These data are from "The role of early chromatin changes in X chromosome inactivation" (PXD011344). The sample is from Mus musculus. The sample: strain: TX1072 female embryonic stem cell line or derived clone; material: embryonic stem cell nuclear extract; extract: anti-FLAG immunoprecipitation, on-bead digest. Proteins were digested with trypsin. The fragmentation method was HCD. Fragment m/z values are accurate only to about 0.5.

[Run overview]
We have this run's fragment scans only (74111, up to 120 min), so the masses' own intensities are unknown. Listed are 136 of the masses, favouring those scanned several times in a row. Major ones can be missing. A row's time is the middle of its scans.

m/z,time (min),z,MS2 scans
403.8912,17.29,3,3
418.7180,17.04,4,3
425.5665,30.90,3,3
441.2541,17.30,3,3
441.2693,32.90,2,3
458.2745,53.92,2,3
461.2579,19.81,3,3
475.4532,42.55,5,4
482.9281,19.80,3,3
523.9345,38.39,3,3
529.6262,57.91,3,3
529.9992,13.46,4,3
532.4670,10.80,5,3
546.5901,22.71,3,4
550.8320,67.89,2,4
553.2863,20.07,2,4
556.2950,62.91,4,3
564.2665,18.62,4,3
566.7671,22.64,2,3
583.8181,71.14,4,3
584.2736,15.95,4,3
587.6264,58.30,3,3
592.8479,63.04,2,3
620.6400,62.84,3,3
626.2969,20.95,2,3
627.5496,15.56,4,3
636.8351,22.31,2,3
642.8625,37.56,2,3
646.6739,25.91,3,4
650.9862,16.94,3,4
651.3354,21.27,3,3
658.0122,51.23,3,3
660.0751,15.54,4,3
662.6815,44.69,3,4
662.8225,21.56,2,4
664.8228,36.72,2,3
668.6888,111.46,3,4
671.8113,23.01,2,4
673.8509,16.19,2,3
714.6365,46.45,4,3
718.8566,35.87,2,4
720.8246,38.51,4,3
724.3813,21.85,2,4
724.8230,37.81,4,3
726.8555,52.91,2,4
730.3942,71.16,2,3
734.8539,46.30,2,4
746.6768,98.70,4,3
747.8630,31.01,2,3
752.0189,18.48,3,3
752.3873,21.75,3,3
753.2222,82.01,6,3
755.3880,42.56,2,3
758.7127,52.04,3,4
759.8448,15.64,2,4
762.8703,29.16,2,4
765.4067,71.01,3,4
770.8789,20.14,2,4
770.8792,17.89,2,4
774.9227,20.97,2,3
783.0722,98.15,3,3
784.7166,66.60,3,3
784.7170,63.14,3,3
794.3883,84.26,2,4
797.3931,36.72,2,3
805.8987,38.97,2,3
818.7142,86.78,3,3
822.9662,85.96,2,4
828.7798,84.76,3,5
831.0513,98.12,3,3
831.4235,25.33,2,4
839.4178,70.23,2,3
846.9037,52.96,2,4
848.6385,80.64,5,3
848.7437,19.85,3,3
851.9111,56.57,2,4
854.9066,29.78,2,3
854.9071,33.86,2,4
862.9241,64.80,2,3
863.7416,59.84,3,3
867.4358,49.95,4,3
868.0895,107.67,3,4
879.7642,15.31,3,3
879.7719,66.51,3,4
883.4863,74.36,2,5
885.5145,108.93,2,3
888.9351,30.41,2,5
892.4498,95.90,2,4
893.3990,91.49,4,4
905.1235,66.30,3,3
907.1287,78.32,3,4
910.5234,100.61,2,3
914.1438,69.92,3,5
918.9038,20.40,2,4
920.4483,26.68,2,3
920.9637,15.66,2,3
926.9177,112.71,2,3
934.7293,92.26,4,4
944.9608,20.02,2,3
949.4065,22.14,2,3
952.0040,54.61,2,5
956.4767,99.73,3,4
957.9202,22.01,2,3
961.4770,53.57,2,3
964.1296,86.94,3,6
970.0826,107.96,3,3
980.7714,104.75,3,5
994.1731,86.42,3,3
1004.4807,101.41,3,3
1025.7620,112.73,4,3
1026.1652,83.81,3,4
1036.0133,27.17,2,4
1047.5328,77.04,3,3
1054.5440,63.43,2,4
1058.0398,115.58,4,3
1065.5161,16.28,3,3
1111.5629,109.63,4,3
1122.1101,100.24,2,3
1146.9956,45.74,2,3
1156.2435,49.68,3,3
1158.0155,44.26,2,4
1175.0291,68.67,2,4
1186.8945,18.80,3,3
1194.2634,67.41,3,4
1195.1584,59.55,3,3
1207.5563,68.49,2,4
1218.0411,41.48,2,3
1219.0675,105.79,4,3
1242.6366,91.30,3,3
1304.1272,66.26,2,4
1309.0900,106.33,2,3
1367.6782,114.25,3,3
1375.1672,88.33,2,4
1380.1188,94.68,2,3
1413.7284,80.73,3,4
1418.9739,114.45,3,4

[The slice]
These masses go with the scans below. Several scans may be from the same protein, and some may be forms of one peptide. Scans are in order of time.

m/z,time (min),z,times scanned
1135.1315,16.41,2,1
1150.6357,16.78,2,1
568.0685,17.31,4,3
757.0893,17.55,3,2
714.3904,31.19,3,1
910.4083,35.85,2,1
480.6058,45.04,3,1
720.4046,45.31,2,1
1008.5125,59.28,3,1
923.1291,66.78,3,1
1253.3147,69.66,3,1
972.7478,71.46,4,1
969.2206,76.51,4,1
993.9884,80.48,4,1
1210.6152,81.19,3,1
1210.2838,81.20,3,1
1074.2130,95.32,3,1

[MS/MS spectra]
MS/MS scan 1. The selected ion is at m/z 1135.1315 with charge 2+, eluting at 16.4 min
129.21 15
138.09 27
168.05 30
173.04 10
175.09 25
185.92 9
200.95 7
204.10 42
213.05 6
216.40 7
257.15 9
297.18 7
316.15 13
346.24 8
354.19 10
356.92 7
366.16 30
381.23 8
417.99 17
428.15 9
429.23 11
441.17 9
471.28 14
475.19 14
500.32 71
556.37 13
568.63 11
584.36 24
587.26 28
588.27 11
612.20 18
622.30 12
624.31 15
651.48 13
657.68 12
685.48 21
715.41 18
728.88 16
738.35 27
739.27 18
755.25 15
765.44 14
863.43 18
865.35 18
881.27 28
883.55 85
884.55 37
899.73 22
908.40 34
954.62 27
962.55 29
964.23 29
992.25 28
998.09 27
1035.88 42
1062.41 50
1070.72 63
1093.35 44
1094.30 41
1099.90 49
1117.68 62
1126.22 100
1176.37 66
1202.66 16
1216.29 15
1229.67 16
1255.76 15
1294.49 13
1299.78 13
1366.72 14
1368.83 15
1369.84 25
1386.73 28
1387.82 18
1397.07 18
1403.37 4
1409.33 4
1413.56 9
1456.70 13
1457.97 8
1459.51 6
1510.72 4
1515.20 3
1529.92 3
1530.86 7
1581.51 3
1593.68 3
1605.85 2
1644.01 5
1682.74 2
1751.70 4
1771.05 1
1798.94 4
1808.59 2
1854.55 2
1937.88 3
ID: KAASLLTQSGLASSAPAKSPGAQK (99%)
Marked peaks: 346.24 (y3); 500.32 (y5); 587.26 (y6); 715.41 (y7); 883.55 (y9); 954.62 (y10); 1369.84 (y15); 1456.70 (y16); 728.88 (y16++); 1798.94 (y19); 1035.88 (y22++); 471.28 (b5); 584.36 (b6); 685.48 (b7); 1070.72 (b11); 1386.73 (b15); 1682.74 (b18); 962.55 (b21++); 998.09 (b22++); 129.21 (y1-H2O); 257.15 (y2-H2O); 1368.83 (b15-H2O); 556.37 (a6); 1062.41 (b23++ or y23-H2O++); 1126.22 (parent-H2O++); 588.27 (y6 M+1); 884.55 (y9 M+1); 1387.82 (b15 M+1)

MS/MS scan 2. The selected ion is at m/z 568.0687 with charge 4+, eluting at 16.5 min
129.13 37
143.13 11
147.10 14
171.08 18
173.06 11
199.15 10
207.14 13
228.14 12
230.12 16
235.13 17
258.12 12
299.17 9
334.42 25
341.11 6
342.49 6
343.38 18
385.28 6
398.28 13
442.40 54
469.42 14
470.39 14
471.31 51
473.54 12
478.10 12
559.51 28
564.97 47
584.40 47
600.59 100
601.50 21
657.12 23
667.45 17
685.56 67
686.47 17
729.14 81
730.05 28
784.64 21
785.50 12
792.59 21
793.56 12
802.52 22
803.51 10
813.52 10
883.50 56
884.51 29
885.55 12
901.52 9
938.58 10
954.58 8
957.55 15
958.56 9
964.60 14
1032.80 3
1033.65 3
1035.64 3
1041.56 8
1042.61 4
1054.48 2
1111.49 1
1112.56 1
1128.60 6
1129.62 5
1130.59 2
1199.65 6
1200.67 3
The same neutral mass as scan 1, in a different charge state and at about the same time. Shared peaks include that scan's b5, b6, y9, y10, y16++ and y22++.
ID: KAASLLTQSGLASSAPAKSPGAQK (99%)
Marked peaks: 147.10 (y1); 883.50 (y9); 442.40 (y9++); 954.58 (y10); 1041.56 (y11); 1128.60 (y12); 564.97 (y12++); 1199.65 (y13); 600.59 (y13++); 657.12 (y14++); 685.56 (y15++); 729.14 (y16++); 1035.64 (y22++); 471.31 (b5); 584.40 (b6); 343.38 (b7++); 813.52 (b8); 957.55 (b10); 129.13 (y1-H2O); 258.12 (y2-NH3); 385.28 (y4-H2O); 341.11 (b4-NH3); 667.45 (b7-H2O); 884.51 (y9 M+1); 958.56 (b10 M+1); 1129.62 (y12 M+1); 1200.67 (y13 M+1)

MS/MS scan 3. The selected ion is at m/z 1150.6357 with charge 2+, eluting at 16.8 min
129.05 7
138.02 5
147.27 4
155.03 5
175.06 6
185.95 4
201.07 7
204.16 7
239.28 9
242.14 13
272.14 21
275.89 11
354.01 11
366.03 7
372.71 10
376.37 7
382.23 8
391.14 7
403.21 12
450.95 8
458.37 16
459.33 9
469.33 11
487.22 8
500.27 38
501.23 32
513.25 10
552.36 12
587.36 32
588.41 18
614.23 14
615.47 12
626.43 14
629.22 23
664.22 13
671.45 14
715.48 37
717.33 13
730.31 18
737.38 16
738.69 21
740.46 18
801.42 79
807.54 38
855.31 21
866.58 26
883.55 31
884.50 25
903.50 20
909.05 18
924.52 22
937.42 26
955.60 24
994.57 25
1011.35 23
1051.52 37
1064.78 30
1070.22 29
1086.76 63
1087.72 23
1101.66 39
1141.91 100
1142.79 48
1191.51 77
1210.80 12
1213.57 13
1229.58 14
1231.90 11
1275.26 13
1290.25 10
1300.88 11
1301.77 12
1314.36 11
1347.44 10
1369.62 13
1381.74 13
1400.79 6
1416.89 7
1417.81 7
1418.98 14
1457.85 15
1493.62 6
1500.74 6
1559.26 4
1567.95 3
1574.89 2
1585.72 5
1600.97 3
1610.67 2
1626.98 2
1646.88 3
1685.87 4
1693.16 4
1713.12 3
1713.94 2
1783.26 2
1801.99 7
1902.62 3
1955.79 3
ID: no reliable match

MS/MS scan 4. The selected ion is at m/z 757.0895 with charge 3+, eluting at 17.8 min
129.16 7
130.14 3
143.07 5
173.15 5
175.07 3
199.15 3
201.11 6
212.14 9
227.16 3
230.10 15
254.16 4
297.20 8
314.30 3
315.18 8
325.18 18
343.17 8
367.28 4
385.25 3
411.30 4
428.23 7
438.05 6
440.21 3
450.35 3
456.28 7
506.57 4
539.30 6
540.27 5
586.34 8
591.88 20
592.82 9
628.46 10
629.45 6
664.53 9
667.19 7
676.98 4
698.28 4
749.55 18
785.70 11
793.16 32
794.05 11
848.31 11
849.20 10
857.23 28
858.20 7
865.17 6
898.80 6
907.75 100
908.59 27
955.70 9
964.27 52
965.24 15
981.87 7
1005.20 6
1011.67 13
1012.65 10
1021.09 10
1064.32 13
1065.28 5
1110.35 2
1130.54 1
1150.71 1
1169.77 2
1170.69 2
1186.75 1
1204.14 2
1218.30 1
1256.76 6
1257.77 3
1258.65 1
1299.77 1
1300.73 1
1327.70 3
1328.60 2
ID: AASLLTQSGLASSAPAKSPGAQKK (99%)
Marked peaks: 628.46 (y6); 1011.67 (y10); 506.57 (y10++); 1169.77 (y12); 1256.76 (y13); 1327.70 (y14); 664.53 (y14++); 749.55 (y16++); 793.16 (y17++); 857.23 (y18++); 907.75 (y19++); 964.27 (y20++); 1064.32 (y22++); 143.07 (b2); 230.10 (b3); 343.17 (b4); 129.16 (y1-H2O); 212.14 (b3-H2O); 325.18 (b4-H2O); 539.30 (b6-H2O); 848.31 (y18-H2O++ or y18-NH3++); 629.45 (y6 M+1); 1012.65 (y10 M+1); 1257.77 (y13 M+1); 1328.60 (y14 M+1)

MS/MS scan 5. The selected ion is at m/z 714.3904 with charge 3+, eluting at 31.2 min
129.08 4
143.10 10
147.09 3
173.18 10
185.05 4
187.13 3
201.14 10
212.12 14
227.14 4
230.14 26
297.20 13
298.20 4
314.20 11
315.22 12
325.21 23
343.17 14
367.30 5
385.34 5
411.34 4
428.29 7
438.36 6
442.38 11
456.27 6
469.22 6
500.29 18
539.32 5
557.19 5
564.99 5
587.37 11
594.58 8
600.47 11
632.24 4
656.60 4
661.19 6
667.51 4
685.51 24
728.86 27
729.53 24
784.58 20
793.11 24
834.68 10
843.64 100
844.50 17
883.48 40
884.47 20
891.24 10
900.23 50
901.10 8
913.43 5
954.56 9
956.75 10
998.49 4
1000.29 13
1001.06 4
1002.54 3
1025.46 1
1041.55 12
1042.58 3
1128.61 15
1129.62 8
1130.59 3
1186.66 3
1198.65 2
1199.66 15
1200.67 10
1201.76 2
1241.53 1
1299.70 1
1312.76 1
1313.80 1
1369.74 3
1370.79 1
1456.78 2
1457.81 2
Against scan 2, the neutral mass is about 128.10 Da lighter. Shared peaks include scan 2's y9++, y10, y11, y12, y12++, y13, y13++ and y16++. Moved by the same mass: that scan's b5 to 343.17 (b4 here), b6 to 456.27 (b5 here).
ID: AASLLTQSGLASSAPAKSPGAQK (99%)
Marked peaks: 147.09 (y1); 500.29 (y5); 587.37 (y6); 883.48 (y9); 442.38 (y9++); 954.56 (y10); 1041.55 (y11); 1128.61 (y12); 564.99 (y12++); 1199.66 (y13); 600.47 (y13++); 1312.76 (y14); 1369.74 (y15); 1456.78 (y16); 728.86 (y16++); 793.11 (y17++); 843.64 (y18++); 900.23 (y19++); 956.75 (y20++); 1000.29 (y21++); 143.10 (b2); 230.14 (b3); 343.17 (b4); 456.27 (b5); 129.08 (y1-H2O); 834.68 (y18-H2O++); 891.24 (y19-H2O++); 212.12 (b3-H2O); 325.21 (b4-H2O); 539.32 (b6-H2O); 315.22 (a4); 428.29 (a5); 685.51 (y15++ or b7); 884.47 (y9 M+1); 1042.58 (y11 M+1); 1129.62 (y12 M+1); 1200.67 (y13 M+1); 1370.79 (y15 M+1); 1457.81 (y16 M+1)

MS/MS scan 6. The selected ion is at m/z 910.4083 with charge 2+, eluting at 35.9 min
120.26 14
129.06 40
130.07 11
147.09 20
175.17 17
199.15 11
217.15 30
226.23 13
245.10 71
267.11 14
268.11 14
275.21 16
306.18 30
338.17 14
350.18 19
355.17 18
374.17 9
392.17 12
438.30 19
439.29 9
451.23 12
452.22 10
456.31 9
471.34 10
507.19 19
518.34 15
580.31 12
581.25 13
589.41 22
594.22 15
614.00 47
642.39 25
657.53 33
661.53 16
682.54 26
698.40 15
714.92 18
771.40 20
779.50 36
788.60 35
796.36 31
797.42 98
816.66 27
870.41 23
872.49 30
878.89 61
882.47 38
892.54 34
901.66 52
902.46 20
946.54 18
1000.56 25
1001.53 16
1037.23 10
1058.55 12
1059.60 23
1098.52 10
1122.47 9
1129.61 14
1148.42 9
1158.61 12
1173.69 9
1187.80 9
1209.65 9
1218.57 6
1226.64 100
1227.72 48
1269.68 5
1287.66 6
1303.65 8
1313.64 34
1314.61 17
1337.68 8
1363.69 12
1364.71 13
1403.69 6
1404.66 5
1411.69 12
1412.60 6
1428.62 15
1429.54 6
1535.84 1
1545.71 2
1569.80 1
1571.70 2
ID: DEFDSPEQTEGFYKK (99%)
Marked peaks: 147.09 (y1); 275.21 (y2); 438.30 (y3); 642.39 (y5); 771.40 (y6); 872.49 (y7); 1000.56 (y8); 1129.61 (y9); 1226.64 (y10); 614.00 (y10++); 1313.64 (y11); 657.53 (y11++); 1428.62 (y12); 714.92 (y12++); 788.60 (y13++); 245.10 (b2); 392.17 (b3); 507.19 (b4); 594.22 (b5); 1545.71 (b13); 129.06 (y1-H2O); 1209.65 (y10-NH3); 1411.69 (y12-NH3); 779.50 (y13-H2O++); 374.17 (b3-H2O); 1218.57 (b11-NH3); 217.15 (a2); 901.66 (parent-H2O++); 120.26 (F immonium); 1001.53 (y8 M+1); 1227.72 (y10 M+1); 1314.61 (y11 M+1); 1412.60 (y12-NH3 M+1); 1429.54 (y12 M+1)

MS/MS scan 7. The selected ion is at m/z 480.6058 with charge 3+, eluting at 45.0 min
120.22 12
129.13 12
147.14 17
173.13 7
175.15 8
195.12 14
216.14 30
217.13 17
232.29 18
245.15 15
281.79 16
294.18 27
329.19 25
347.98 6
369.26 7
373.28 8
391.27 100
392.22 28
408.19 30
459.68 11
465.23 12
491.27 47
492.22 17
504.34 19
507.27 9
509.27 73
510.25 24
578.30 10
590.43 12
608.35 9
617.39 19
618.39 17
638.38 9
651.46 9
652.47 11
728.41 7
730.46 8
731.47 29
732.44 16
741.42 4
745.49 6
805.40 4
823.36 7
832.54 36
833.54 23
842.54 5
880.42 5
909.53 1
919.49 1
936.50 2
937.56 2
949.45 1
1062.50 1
ID: HGVNTVSQIIPFK (99%)
Marked peaks: 147.14 (y1); 391.27 (y3); 504.34 (y4); 617.39 (y5); 745.49 (y6); 832.54 (y7); 195.12 (b2); 408.19 (b4); 509.27 (b5); 608.35 (b6); 823.36 (b8); 936.50 (b9); 129.13 (y1-H2O); 728.41 (y6-NH3); 491.27 (b5-H2O); 805.40 (b8-H2O); 919.49 (b9-NH3); 638.38 (b12-H2O++); 294.18 (y2 or b3); 120.22 (F immonium); 392.22 (y3 M+1); 510.25 (b5 M+1); 833.54 (y7 M+1)

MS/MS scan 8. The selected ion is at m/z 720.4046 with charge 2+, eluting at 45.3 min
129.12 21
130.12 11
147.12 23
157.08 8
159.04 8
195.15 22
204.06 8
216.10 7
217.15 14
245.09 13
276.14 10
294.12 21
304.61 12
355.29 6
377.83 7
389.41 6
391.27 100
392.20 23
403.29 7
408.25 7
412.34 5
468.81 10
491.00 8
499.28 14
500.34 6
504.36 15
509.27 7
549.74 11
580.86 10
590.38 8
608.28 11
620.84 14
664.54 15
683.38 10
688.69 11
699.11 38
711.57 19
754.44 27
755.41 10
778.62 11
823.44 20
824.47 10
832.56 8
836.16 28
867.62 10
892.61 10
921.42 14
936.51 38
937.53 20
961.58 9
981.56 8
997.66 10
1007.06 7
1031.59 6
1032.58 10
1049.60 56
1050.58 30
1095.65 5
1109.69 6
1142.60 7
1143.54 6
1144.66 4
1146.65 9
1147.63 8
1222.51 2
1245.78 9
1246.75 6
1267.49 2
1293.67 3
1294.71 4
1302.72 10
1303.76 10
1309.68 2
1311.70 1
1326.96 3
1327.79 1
The same neutral mass as scan 7, at another charge and at about the same time. Recurring here: that scan's b5, b6, b8, b9, y1, y3, y4 and y7.
ID: HGVNTVSQIIPFK (99%)
Marked peaks: 147.12 (y1); 391.27 (y3); 504.36 (y4); 832.56 (y7); 1032.58 (y9); 1245.78 (y11); 1302.72 (y12); 195.15 (b2); 408.25 (b4); 509.27 (b5); 608.28 (b6); 823.44 (b8); 412.34 (b8++); 936.51 (b9); 468.81 (b9++); 1049.60 (b10); 1293.67 (b12); 129.12 (y1-H2O); 590.38 (b6-H2O); 1031.59 (b10-H2O); 276.14 (b3-H2O or y2-H2O); 294.12 (y2 or b3); 1146.65 (y10 or b11); 711.57 (parent-H2O++); 392.20 (y3 M+1); 824.47 (b8 M+1); 937.53 (b9 M+1); 1050.58 (b10 M+1); 1246.75 (y11 M+1)

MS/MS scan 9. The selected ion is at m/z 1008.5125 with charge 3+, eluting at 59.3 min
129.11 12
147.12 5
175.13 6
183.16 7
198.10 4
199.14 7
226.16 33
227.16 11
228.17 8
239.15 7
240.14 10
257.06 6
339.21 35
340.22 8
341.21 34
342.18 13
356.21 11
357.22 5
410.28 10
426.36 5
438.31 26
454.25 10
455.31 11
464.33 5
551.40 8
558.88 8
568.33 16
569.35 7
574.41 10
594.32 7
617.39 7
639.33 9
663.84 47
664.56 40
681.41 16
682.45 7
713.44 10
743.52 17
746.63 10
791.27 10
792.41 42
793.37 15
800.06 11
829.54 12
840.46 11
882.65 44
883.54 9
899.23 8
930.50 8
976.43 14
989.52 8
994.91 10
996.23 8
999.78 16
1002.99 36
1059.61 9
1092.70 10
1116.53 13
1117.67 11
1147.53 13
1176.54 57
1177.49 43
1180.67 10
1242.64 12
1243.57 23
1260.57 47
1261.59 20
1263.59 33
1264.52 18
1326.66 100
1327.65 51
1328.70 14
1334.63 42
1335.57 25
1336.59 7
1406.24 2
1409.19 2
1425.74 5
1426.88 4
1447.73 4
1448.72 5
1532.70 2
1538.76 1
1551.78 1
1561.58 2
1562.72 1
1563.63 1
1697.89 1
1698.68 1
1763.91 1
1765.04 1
ID: QKVTEECEEAIPQLVPIGETPDKENVK (99%)
Marked peaks: 147.12 (y1); 617.39 (y5); 829.54 (y7); 1059.61 (y9); 1116.53 (y10); 558.88 (y10++); 1326.66 (y12); 663.84 (y12++); 1425.74 (y13); 713.44 (y13++); 1538.76 (y14); 1763.91 (y16); 882.65 (y16++); 1334.63 (y24++); 1448.72 (y26++); 257.06 (b2); 356.21 (b3); 1147.53 (b10); 574.41 (b10++); 1260.57 (b11); 743.52 (b13++); 800.06 (b14++); 1697.89 (b15); 239.15 (b2-H2O); 240.14 (b2-NH3); 339.21 (b3-NH3); 568.33 (b5-H2O); 1242.64 (b11-H2O); 1243.57 (b11-NH3); 129.11 (y1-H2O or b2++); 1117.67 (y10 M+1); 1261.59 (b11 M+1); 1327.65 (y12 M+1); 1426.88 (y13 M+1); 1765.04 (y16 M+1)

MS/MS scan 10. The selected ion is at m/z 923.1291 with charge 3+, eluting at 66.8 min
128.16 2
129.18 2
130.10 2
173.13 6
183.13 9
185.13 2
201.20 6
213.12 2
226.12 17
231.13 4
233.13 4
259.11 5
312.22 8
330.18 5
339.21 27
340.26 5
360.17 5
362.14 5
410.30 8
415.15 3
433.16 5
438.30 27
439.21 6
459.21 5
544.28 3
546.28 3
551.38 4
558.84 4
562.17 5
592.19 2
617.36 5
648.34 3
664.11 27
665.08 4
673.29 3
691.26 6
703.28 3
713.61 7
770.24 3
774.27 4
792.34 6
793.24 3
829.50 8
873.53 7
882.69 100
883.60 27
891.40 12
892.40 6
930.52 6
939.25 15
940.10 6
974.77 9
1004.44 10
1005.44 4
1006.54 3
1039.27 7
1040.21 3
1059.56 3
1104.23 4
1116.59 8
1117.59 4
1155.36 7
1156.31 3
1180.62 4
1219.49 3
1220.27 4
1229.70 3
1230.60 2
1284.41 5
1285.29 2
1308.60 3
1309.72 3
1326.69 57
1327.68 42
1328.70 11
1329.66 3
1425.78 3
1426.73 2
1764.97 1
Compared with scan 9, the neutral mass is about 256.15 Da lighter. Recurring here: that scan's y9, y10, y10++, y12, y12++, y13, y13++ and y16++. Moved by the same mass: that scan's b10 to 891.40 (b8 here), b11 to 1004.44 (b9 here).
ID: VTEECEEAIPQLVPIGETPDKENVK (99%)
Marked peaks: 360.17 (y3); 617.36 (y5); 829.50 (y7); 930.52 (y8); 1059.56 (y9); 1116.59 (y10); 558.84 (y10++); 1326.69 (y12); 664.11 (y12++); 1425.78 (y13); 713.61 (y13++); 882.69 (y16++); 939.25 (y17++); 974.77 (y18++); 1039.27 (y19++); 1155.36 (y21++); 1284.41 (y23++); 201.20 (b2); 330.18 (b3); 459.21 (b4); 562.17 (b5); 691.26 (b6); 891.40 (b8); 1004.44 (b9); 183.13 (b2-H2O); 312.22 (b3-H2O); 544.28 (b5-H2O); 673.29 (b6-H2O); 173.13 (a2); 792.34 (a7); 892.40 (b8 M+1); 1005.44 (b9 M+1); 1117.59 (y10 M+1); 1327.68 (y12 M+1); 1426.73 (y13 M+1)

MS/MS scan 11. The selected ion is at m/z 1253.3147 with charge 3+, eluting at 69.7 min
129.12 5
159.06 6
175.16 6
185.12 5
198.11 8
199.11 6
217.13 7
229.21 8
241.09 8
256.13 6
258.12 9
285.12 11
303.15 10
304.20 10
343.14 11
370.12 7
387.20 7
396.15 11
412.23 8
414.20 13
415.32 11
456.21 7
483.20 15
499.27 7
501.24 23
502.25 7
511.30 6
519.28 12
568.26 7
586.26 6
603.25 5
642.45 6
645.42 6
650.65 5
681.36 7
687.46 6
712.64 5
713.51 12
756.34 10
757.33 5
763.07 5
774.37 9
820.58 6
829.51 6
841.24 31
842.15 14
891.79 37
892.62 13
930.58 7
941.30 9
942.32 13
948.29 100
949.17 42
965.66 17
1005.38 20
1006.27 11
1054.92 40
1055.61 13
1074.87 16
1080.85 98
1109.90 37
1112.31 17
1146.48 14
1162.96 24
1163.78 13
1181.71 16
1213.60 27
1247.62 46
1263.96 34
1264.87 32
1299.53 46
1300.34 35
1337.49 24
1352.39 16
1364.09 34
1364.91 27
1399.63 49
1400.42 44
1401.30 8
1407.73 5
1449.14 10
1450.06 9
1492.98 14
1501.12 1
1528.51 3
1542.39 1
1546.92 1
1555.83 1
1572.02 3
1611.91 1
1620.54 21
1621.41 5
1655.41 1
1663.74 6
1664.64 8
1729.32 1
ID: GSASESPSASVAEATTTDVQ(+0.98)VTPTALLQLDREQIRK (40%) or GSASESPSASVAEATTTDVQVTPTALLQ(+0.98)LDREQIRK (35%)
Marked peaks (top candidate): 829.51 (y6); 841.24 (y14++); 891.79 (y15++); 941.30 (y16++); 1054.92 (y18++); 1162.96 (y20++); 1263.96 (y22++); 1299.53 (y23++); 1364.09 (y24++); 1399.63 (y25++); 1449.14 (y26++); 1492.98 (y27++); 1528.51 (y28++); 1572.02 (y29++); 1620.54 (y30++); 1080.85 (y30+++); 1109.90 (y31+++); 1181.71 (y33+++); 519.28 (b6); 774.37 (b9); 1407.73 (b29++); 129.12 (y1-H2O); 198.11 (b3-H2O); 414.20 (b5-H2O); 501.24 (b6-H2O); 756.34 (b9-H2O); 942.32 (b11-H2O); 930.58 (b20-H2O++); 285.12 (b4-H2O or y2-H2O); 303.15 (y2 or b4); 1213.60 (y21++ or b14-H2O); 1247.62 (parent-H2O+++); 502.25 (b6-H2O M+1); 757.33 (b9-H2O M+1)

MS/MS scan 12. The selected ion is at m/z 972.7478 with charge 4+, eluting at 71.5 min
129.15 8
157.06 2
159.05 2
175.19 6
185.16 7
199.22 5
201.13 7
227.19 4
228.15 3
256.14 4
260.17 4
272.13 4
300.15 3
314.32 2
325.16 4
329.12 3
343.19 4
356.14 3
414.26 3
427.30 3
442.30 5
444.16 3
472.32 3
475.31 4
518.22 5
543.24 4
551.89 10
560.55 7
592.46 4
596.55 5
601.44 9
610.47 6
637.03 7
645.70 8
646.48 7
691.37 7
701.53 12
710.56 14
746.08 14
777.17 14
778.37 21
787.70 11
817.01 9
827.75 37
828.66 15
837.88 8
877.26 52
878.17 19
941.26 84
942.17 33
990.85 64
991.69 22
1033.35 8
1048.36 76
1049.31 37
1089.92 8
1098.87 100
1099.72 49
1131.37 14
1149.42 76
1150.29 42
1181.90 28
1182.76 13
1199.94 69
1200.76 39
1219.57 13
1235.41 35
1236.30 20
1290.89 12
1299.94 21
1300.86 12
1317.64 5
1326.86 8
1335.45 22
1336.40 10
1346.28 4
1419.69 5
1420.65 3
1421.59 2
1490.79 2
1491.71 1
ID: MKGSASESPSASVAEATTTDVQVTPTALLQLDREQIR (99%)
Marked peaks: 175.19 (y1); 701.53 (y5); 777.17 (y13++); 827.75 (y14++); 877.26 (y15++); 941.26 (y16++); 990.85 (y17++); 1048.36 (y18++); 1098.87 (y19++); 1149.42 (y20++); 1199.94 (y21++); 1235.41 (y22++); 1299.94 (y23++); 1335.45 (y24++); 260.17 (b2); 159.05 (b3++); 475.31 (b5); 691.37 (b7); 778.37 (b8); 1033.35 (b11); 1219.57 (b13); 610.47 (b13++); 645.70 (b14++); 1419.69 (b15); 710.56 (b15++); 1490.79 (b16); 746.08 (b16++); 157.06 (y1-H2O); 300.15 (b3-NH3); 601.44 (b13-H2O++); 837.88 (b18-H2O++); 1290.89 (y23-H2O++ or b14); 1420.65 (b15 M+1); 1491.71 (b16 M+1)

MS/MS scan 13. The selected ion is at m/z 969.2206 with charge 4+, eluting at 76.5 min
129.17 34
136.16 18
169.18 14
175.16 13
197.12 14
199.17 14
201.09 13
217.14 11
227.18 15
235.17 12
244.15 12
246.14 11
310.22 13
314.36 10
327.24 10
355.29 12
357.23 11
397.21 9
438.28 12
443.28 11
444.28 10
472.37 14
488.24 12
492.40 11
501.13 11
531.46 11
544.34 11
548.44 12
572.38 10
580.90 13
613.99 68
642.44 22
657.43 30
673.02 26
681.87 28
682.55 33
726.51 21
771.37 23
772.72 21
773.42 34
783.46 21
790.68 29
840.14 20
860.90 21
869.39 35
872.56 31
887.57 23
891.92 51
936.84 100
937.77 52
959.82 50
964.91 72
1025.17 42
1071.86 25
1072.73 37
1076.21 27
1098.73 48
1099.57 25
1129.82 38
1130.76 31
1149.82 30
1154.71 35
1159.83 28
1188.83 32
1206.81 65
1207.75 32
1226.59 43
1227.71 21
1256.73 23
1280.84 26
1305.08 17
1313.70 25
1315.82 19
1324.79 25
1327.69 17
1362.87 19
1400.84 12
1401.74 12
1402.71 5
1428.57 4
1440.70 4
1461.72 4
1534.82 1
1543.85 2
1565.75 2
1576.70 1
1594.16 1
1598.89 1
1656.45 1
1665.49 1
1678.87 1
ID: VPLPHSILSESSDVCLFTKDEFDSPEQTEGFYKK via the M+1 peak (99%)
Marked peaks: 438.28 (y3); 642.44 (y5); 771.37 (y6); 872.56 (y7); 501.13 (y8++); 1129.82 (y9); 1226.59 (y10); 613.99 (y10++); 657.43 (y11++); 1025.17 (y17++); 1098.73 (y18++); 1206.81 (y20++); 1400.84 (y24++); 1188.83 (y31+++); 197.12 (b2); 310.22 (b3); 544.34 (b5); 580.90 (b11++); 1362.87 (b13); 681.87 (b13++); 1461.72 (b14); 1149.82 (b21++); 1280.84 (b23++); 129.17 (y1-H2O); 726.51 (b7-H2O); 169.18 (a2); 1313.70 (y11 or y22++); 964.91 (parent-H2O++++); 136.16 (Y immonium); 1130.76 (y9 M+1); 1227.71 (y10 M+1)

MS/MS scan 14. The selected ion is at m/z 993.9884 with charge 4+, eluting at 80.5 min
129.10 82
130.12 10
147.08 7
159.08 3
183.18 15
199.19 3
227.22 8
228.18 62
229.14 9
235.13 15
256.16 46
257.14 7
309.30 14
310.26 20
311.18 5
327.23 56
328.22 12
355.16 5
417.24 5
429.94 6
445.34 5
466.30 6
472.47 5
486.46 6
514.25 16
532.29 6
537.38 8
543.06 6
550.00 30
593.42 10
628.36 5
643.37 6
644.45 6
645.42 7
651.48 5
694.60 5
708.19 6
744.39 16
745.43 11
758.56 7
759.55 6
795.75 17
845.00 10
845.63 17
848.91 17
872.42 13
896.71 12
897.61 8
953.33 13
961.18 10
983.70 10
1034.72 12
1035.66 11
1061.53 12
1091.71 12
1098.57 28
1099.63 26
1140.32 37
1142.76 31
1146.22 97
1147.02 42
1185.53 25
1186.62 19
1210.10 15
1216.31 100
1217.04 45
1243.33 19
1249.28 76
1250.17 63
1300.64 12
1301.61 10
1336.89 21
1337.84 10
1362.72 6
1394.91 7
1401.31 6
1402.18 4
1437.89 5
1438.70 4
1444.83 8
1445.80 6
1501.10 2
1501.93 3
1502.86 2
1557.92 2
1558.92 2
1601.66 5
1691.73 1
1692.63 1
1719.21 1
ID: VKVPLPHSILSESSDVCLFTKDEFDSPEQTEGFYK via the M+1 peak (99%)
Marked peaks: 147.08 (y1); 514.25 (y4); 643.37 (y5); 744.39 (y6); 872.42 (y7); 1098.57 (y9); 550.00 (y9++); 1185.53 (y10); 593.42 (y10++); 1300.64 (y11); 1691.73 (y14); 961.18 (y16++); 1034.72 (y17++); 1142.76 (y19++); 1401.31 (y24++); 1444.83 (y25++); 1146.22 (y30+++); 1216.31 (y32+++); 228.18 (b2); 327.23 (b3); 537.38 (b5); 429.94 (b8++); 486.46 (b9++); 543.06 (b10++); 694.60 (b13++); 845.00 (b16++); 896.71 (b17++); 953.33 (b18++); 1437.89 (b26++); 129.10 (y1-H2O); 310.26 (y2 or b3-NH3); 1249.28 (y33+++ or y21++); 1336.89 (b24++ or y23++); 1186.62 (y10 M+1); 1301.61 (y11 M+1)

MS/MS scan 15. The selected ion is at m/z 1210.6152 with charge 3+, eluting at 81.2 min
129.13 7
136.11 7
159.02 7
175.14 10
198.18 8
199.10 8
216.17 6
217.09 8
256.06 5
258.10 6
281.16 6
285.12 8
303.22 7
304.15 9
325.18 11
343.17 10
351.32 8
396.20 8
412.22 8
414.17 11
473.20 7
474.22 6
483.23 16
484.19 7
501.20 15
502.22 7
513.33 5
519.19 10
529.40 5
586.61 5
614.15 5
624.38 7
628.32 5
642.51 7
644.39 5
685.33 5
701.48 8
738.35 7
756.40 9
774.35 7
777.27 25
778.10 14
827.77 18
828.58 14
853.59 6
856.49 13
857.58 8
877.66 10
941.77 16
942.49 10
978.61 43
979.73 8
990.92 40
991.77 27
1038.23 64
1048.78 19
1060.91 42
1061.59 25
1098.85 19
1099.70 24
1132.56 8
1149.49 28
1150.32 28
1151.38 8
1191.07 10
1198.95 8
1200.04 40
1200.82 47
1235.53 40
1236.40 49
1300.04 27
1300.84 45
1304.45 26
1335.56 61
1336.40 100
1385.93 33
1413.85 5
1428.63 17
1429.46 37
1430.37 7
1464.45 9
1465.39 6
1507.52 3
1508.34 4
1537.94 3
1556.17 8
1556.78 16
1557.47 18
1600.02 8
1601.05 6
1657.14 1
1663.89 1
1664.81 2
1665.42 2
Against scan 12, the neutral mass is about 258.14 Da lighter. Shared peaks include scan 12's y17++, y18++, y19++, y20++, y21++, y22++, y23++ and y24++.
ID: GSASESPSASVAEATTTDVQVTPTALLQ(+0.98)LDREQIR (70%) or GSASESPSASVAEATTTDVQ(+0.98)VTPTALLQLDREQIR (10%)
Marked peaks (top candidate): 175.14 (y1); 701.48 (y5); 351.32 (y5++); 586.61 (y9++); 877.66 (y15++); 941.77 (y16++); 990.92 (y17++); 1048.78 (y18++); 1098.85 (y19++); 1149.49 (y20++); 1200.04 (y21++); 1235.53 (y22++); 1300.04 (y23++); 1335.56 (y24++); 1428.63 (y26++); 1464.45 (y27++); 1556.78 (y29++); 1038.23 (y29+++); 1600.02 (y30++); 216.17 (b3); 303.22 (b4); 519.19 (b6); 774.35 (b9); 198.18 (b3-H2O); 285.12 (b4-H2O); 414.17 (b5-H2O); 501.20 (b6-H2O); 685.33 (b8-H2O); 756.40 (b9-H2O); 942.49 (b11-H2O); 1132.56 (a13)

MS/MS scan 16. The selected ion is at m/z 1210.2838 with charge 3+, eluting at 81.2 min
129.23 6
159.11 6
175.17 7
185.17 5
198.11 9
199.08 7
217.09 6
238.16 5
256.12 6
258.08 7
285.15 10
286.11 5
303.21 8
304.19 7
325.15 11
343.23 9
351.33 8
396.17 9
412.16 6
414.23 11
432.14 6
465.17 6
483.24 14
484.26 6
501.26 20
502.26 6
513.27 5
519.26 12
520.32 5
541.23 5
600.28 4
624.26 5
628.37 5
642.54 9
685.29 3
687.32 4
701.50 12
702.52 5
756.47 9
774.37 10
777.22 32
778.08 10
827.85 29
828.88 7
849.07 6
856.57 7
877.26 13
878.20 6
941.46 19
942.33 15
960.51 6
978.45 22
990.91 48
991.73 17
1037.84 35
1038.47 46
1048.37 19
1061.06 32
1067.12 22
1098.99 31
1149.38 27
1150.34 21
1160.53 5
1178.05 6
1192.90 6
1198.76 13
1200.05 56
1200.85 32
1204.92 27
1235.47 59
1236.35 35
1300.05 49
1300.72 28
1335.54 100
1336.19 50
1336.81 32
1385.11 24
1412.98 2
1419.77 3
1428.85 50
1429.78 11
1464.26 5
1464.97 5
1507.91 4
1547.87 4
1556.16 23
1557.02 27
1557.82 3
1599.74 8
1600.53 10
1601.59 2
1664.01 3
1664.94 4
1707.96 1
Relative to scan 12, this peptide measures about 259.13 Da lighter. Recurring here: that scan's y17++, y18++, y19++, y20++, y21++, y22++, y23++ and y24++. Moved by the same mass: scan 12's b7 to 432.14 (b5 here), b8 to 519.26 (b6 here), b11 to 774.37 (b9 here), b13 to 960.51 (b11 here), b15 to 1160.53 (b13 here).
ID: GSASESPSASVAEATTTDVQVTPTALLQLDREQIR (99%)
Marked peaks: 175.17 (y1); 701.50 (y5); 351.33 (y5++); 642.54 (y10++); 777.22 (y13++); 827.85 (y14++); 877.26 (y15++); 941.46 (y16++); 990.91 (y17++); 1048.37 (y18++); 1098.99 (y19++); 1149.38 (y20++); 1200.05 (y21++); 1235.47 (y22++); 1300.05 (y23++); 1335.54 (y24++); 1385.11 (y25++); 1556.16 (y29++); 1037.84 (y29+++); 1664.01 (y31++); 303.21 (b4); 432.14 (b5); 519.26 (b6); 774.37 (b9); 960.51 (b11); 1160.53 (b13); 1464.97 (b30++); 1336.81 (y11-H2O); 198.11 (b3-H2O); 285.15 (b4-H2O); 414.23 (b5-H2O); 501.26 (b6-H2O); 685.29 (b8-H2O); 502.26 (b6-H2O M+1); 520.32 (b6 M+1); 702.52 (y5 M+1)

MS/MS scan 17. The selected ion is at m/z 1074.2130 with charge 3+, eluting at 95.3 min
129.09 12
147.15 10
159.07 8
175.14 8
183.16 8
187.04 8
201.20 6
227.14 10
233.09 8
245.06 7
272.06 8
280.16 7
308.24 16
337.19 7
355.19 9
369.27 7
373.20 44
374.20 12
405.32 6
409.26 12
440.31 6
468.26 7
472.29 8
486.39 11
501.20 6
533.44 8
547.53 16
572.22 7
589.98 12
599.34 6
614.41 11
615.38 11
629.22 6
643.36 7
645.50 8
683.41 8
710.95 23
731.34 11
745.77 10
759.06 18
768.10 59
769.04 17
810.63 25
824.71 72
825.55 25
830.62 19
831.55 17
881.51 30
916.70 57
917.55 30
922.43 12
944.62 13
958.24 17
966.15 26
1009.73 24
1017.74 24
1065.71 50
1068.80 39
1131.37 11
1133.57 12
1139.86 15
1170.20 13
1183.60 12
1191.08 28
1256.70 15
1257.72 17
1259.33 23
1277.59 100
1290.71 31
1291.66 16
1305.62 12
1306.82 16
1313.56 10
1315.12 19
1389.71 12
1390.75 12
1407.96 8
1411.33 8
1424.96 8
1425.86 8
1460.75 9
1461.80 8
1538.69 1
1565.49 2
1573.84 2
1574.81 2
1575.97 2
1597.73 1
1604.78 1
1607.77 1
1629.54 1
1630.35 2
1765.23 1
ID: IGHTGMETEHIVDNILAVSEMLSEKLPEK (99%)
Marked peaks: 147.15 (y1); 373.20 (y3); 187.04 (y3++); 486.39 (y4); 614.41 (y5); 830.62 (y7); 472.29 (y8++); 1290.71 (y11); 1389.71 (y12); 1460.75 (y13); 1573.84 (y14); 1133.57 (y20++); 1017.74 (y27+++); 308.24 (b3); 409.26 (b4); 547.53 (b10++); 1305.62 (b12); 710.95 (b13++); 768.10 (b14++); 824.71 (b15++); 916.70 (b17++); 966.15 (b18++); 1009.73 (b19++); 1139.86 (b21++); 1424.96 (b26++); 129.09 (y1-H2O); 355.19 (y3-H2O); 468.26 (y4-H2O); 759.06 (b14-H2O++); 280.16 (a3); 1277.59 (a12); 374.20 (y3 M+1); 1291.66 (y11 M+1); 1390.75 (y12 M+1); 1461.80 (y13 M+1); 1574.81 (y14 M+1)

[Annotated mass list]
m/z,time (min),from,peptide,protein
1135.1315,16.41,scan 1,KAASLLTQSGLASSAPAKSPGAQK,a variant or close relative of Rsl1d1
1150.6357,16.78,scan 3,no label,-
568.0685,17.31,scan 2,KAASLLTQSGLASSAPAKSPGAQK,a variant or close relative of Rsl1d1
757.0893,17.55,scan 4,AASLLTQSGLASSAPAKSPGAQKK,a variant or close relative of Rsl1d1
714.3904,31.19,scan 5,AASLLTQSGLASSAPAKSPGAQK,a variant or close relative of Rsl1d1
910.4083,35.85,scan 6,DEFDSPEQTEGFYKK,Rsl1d1
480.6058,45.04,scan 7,HGVNTVSQIIPFK,a variant or close relative of Rsl1d1
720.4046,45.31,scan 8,HGVNTVSQIIPFK,a variant or close relative of Rsl1d1
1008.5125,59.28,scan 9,QKVTEECEEAIPQLVPIGETPDKENVK,Rsl1d1
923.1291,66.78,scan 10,VTEECEEAIPQLVPIGETPDKENVK,Rsl1d1
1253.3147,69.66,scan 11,GSASESPSASVAEATTTDVQ(+0.98)VTPTALLQLDREQIRK (only a guess),"Rsl1d1, if the peptide is right"
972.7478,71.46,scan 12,MKGSASESPSASVAEATTTDVQVTPTALLQLDREQIR,Rsl1d1
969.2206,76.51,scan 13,VPLPHSILSESSDVCLFTKDEFDSPEQTEGFYKK via the M+1 peak,Rsl1d1
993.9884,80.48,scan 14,VKVPLPHSILSESSDVCLFTKDEFDSPEQTEGFYK via the M+1 peak,Rsl1d1
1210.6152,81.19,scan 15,GSASESPSASVAEATTTDVQVTPTALLQ(+0.98)LDREQIR (uncertain),"Rsl1d1, if the peptide is right"
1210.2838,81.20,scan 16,GSASESPSASVAEATTTDVQVTPTALLQLDREQIR,Rsl1d1
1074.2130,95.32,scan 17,IGHTGMETEHIVDNILAVSEMLSEKLPEK,Rsl1d1

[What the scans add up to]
- Scans 1, 2, 4, 5, 6, 7, 8, 9, 10, 12, 13, 14, 16 and 17: 12 peptides of Ribosomal L1 domain-containing protein 1 (Rsl1d1, Q8BVY0) or of its close relatives. Scans 11 and 15 may belong here too.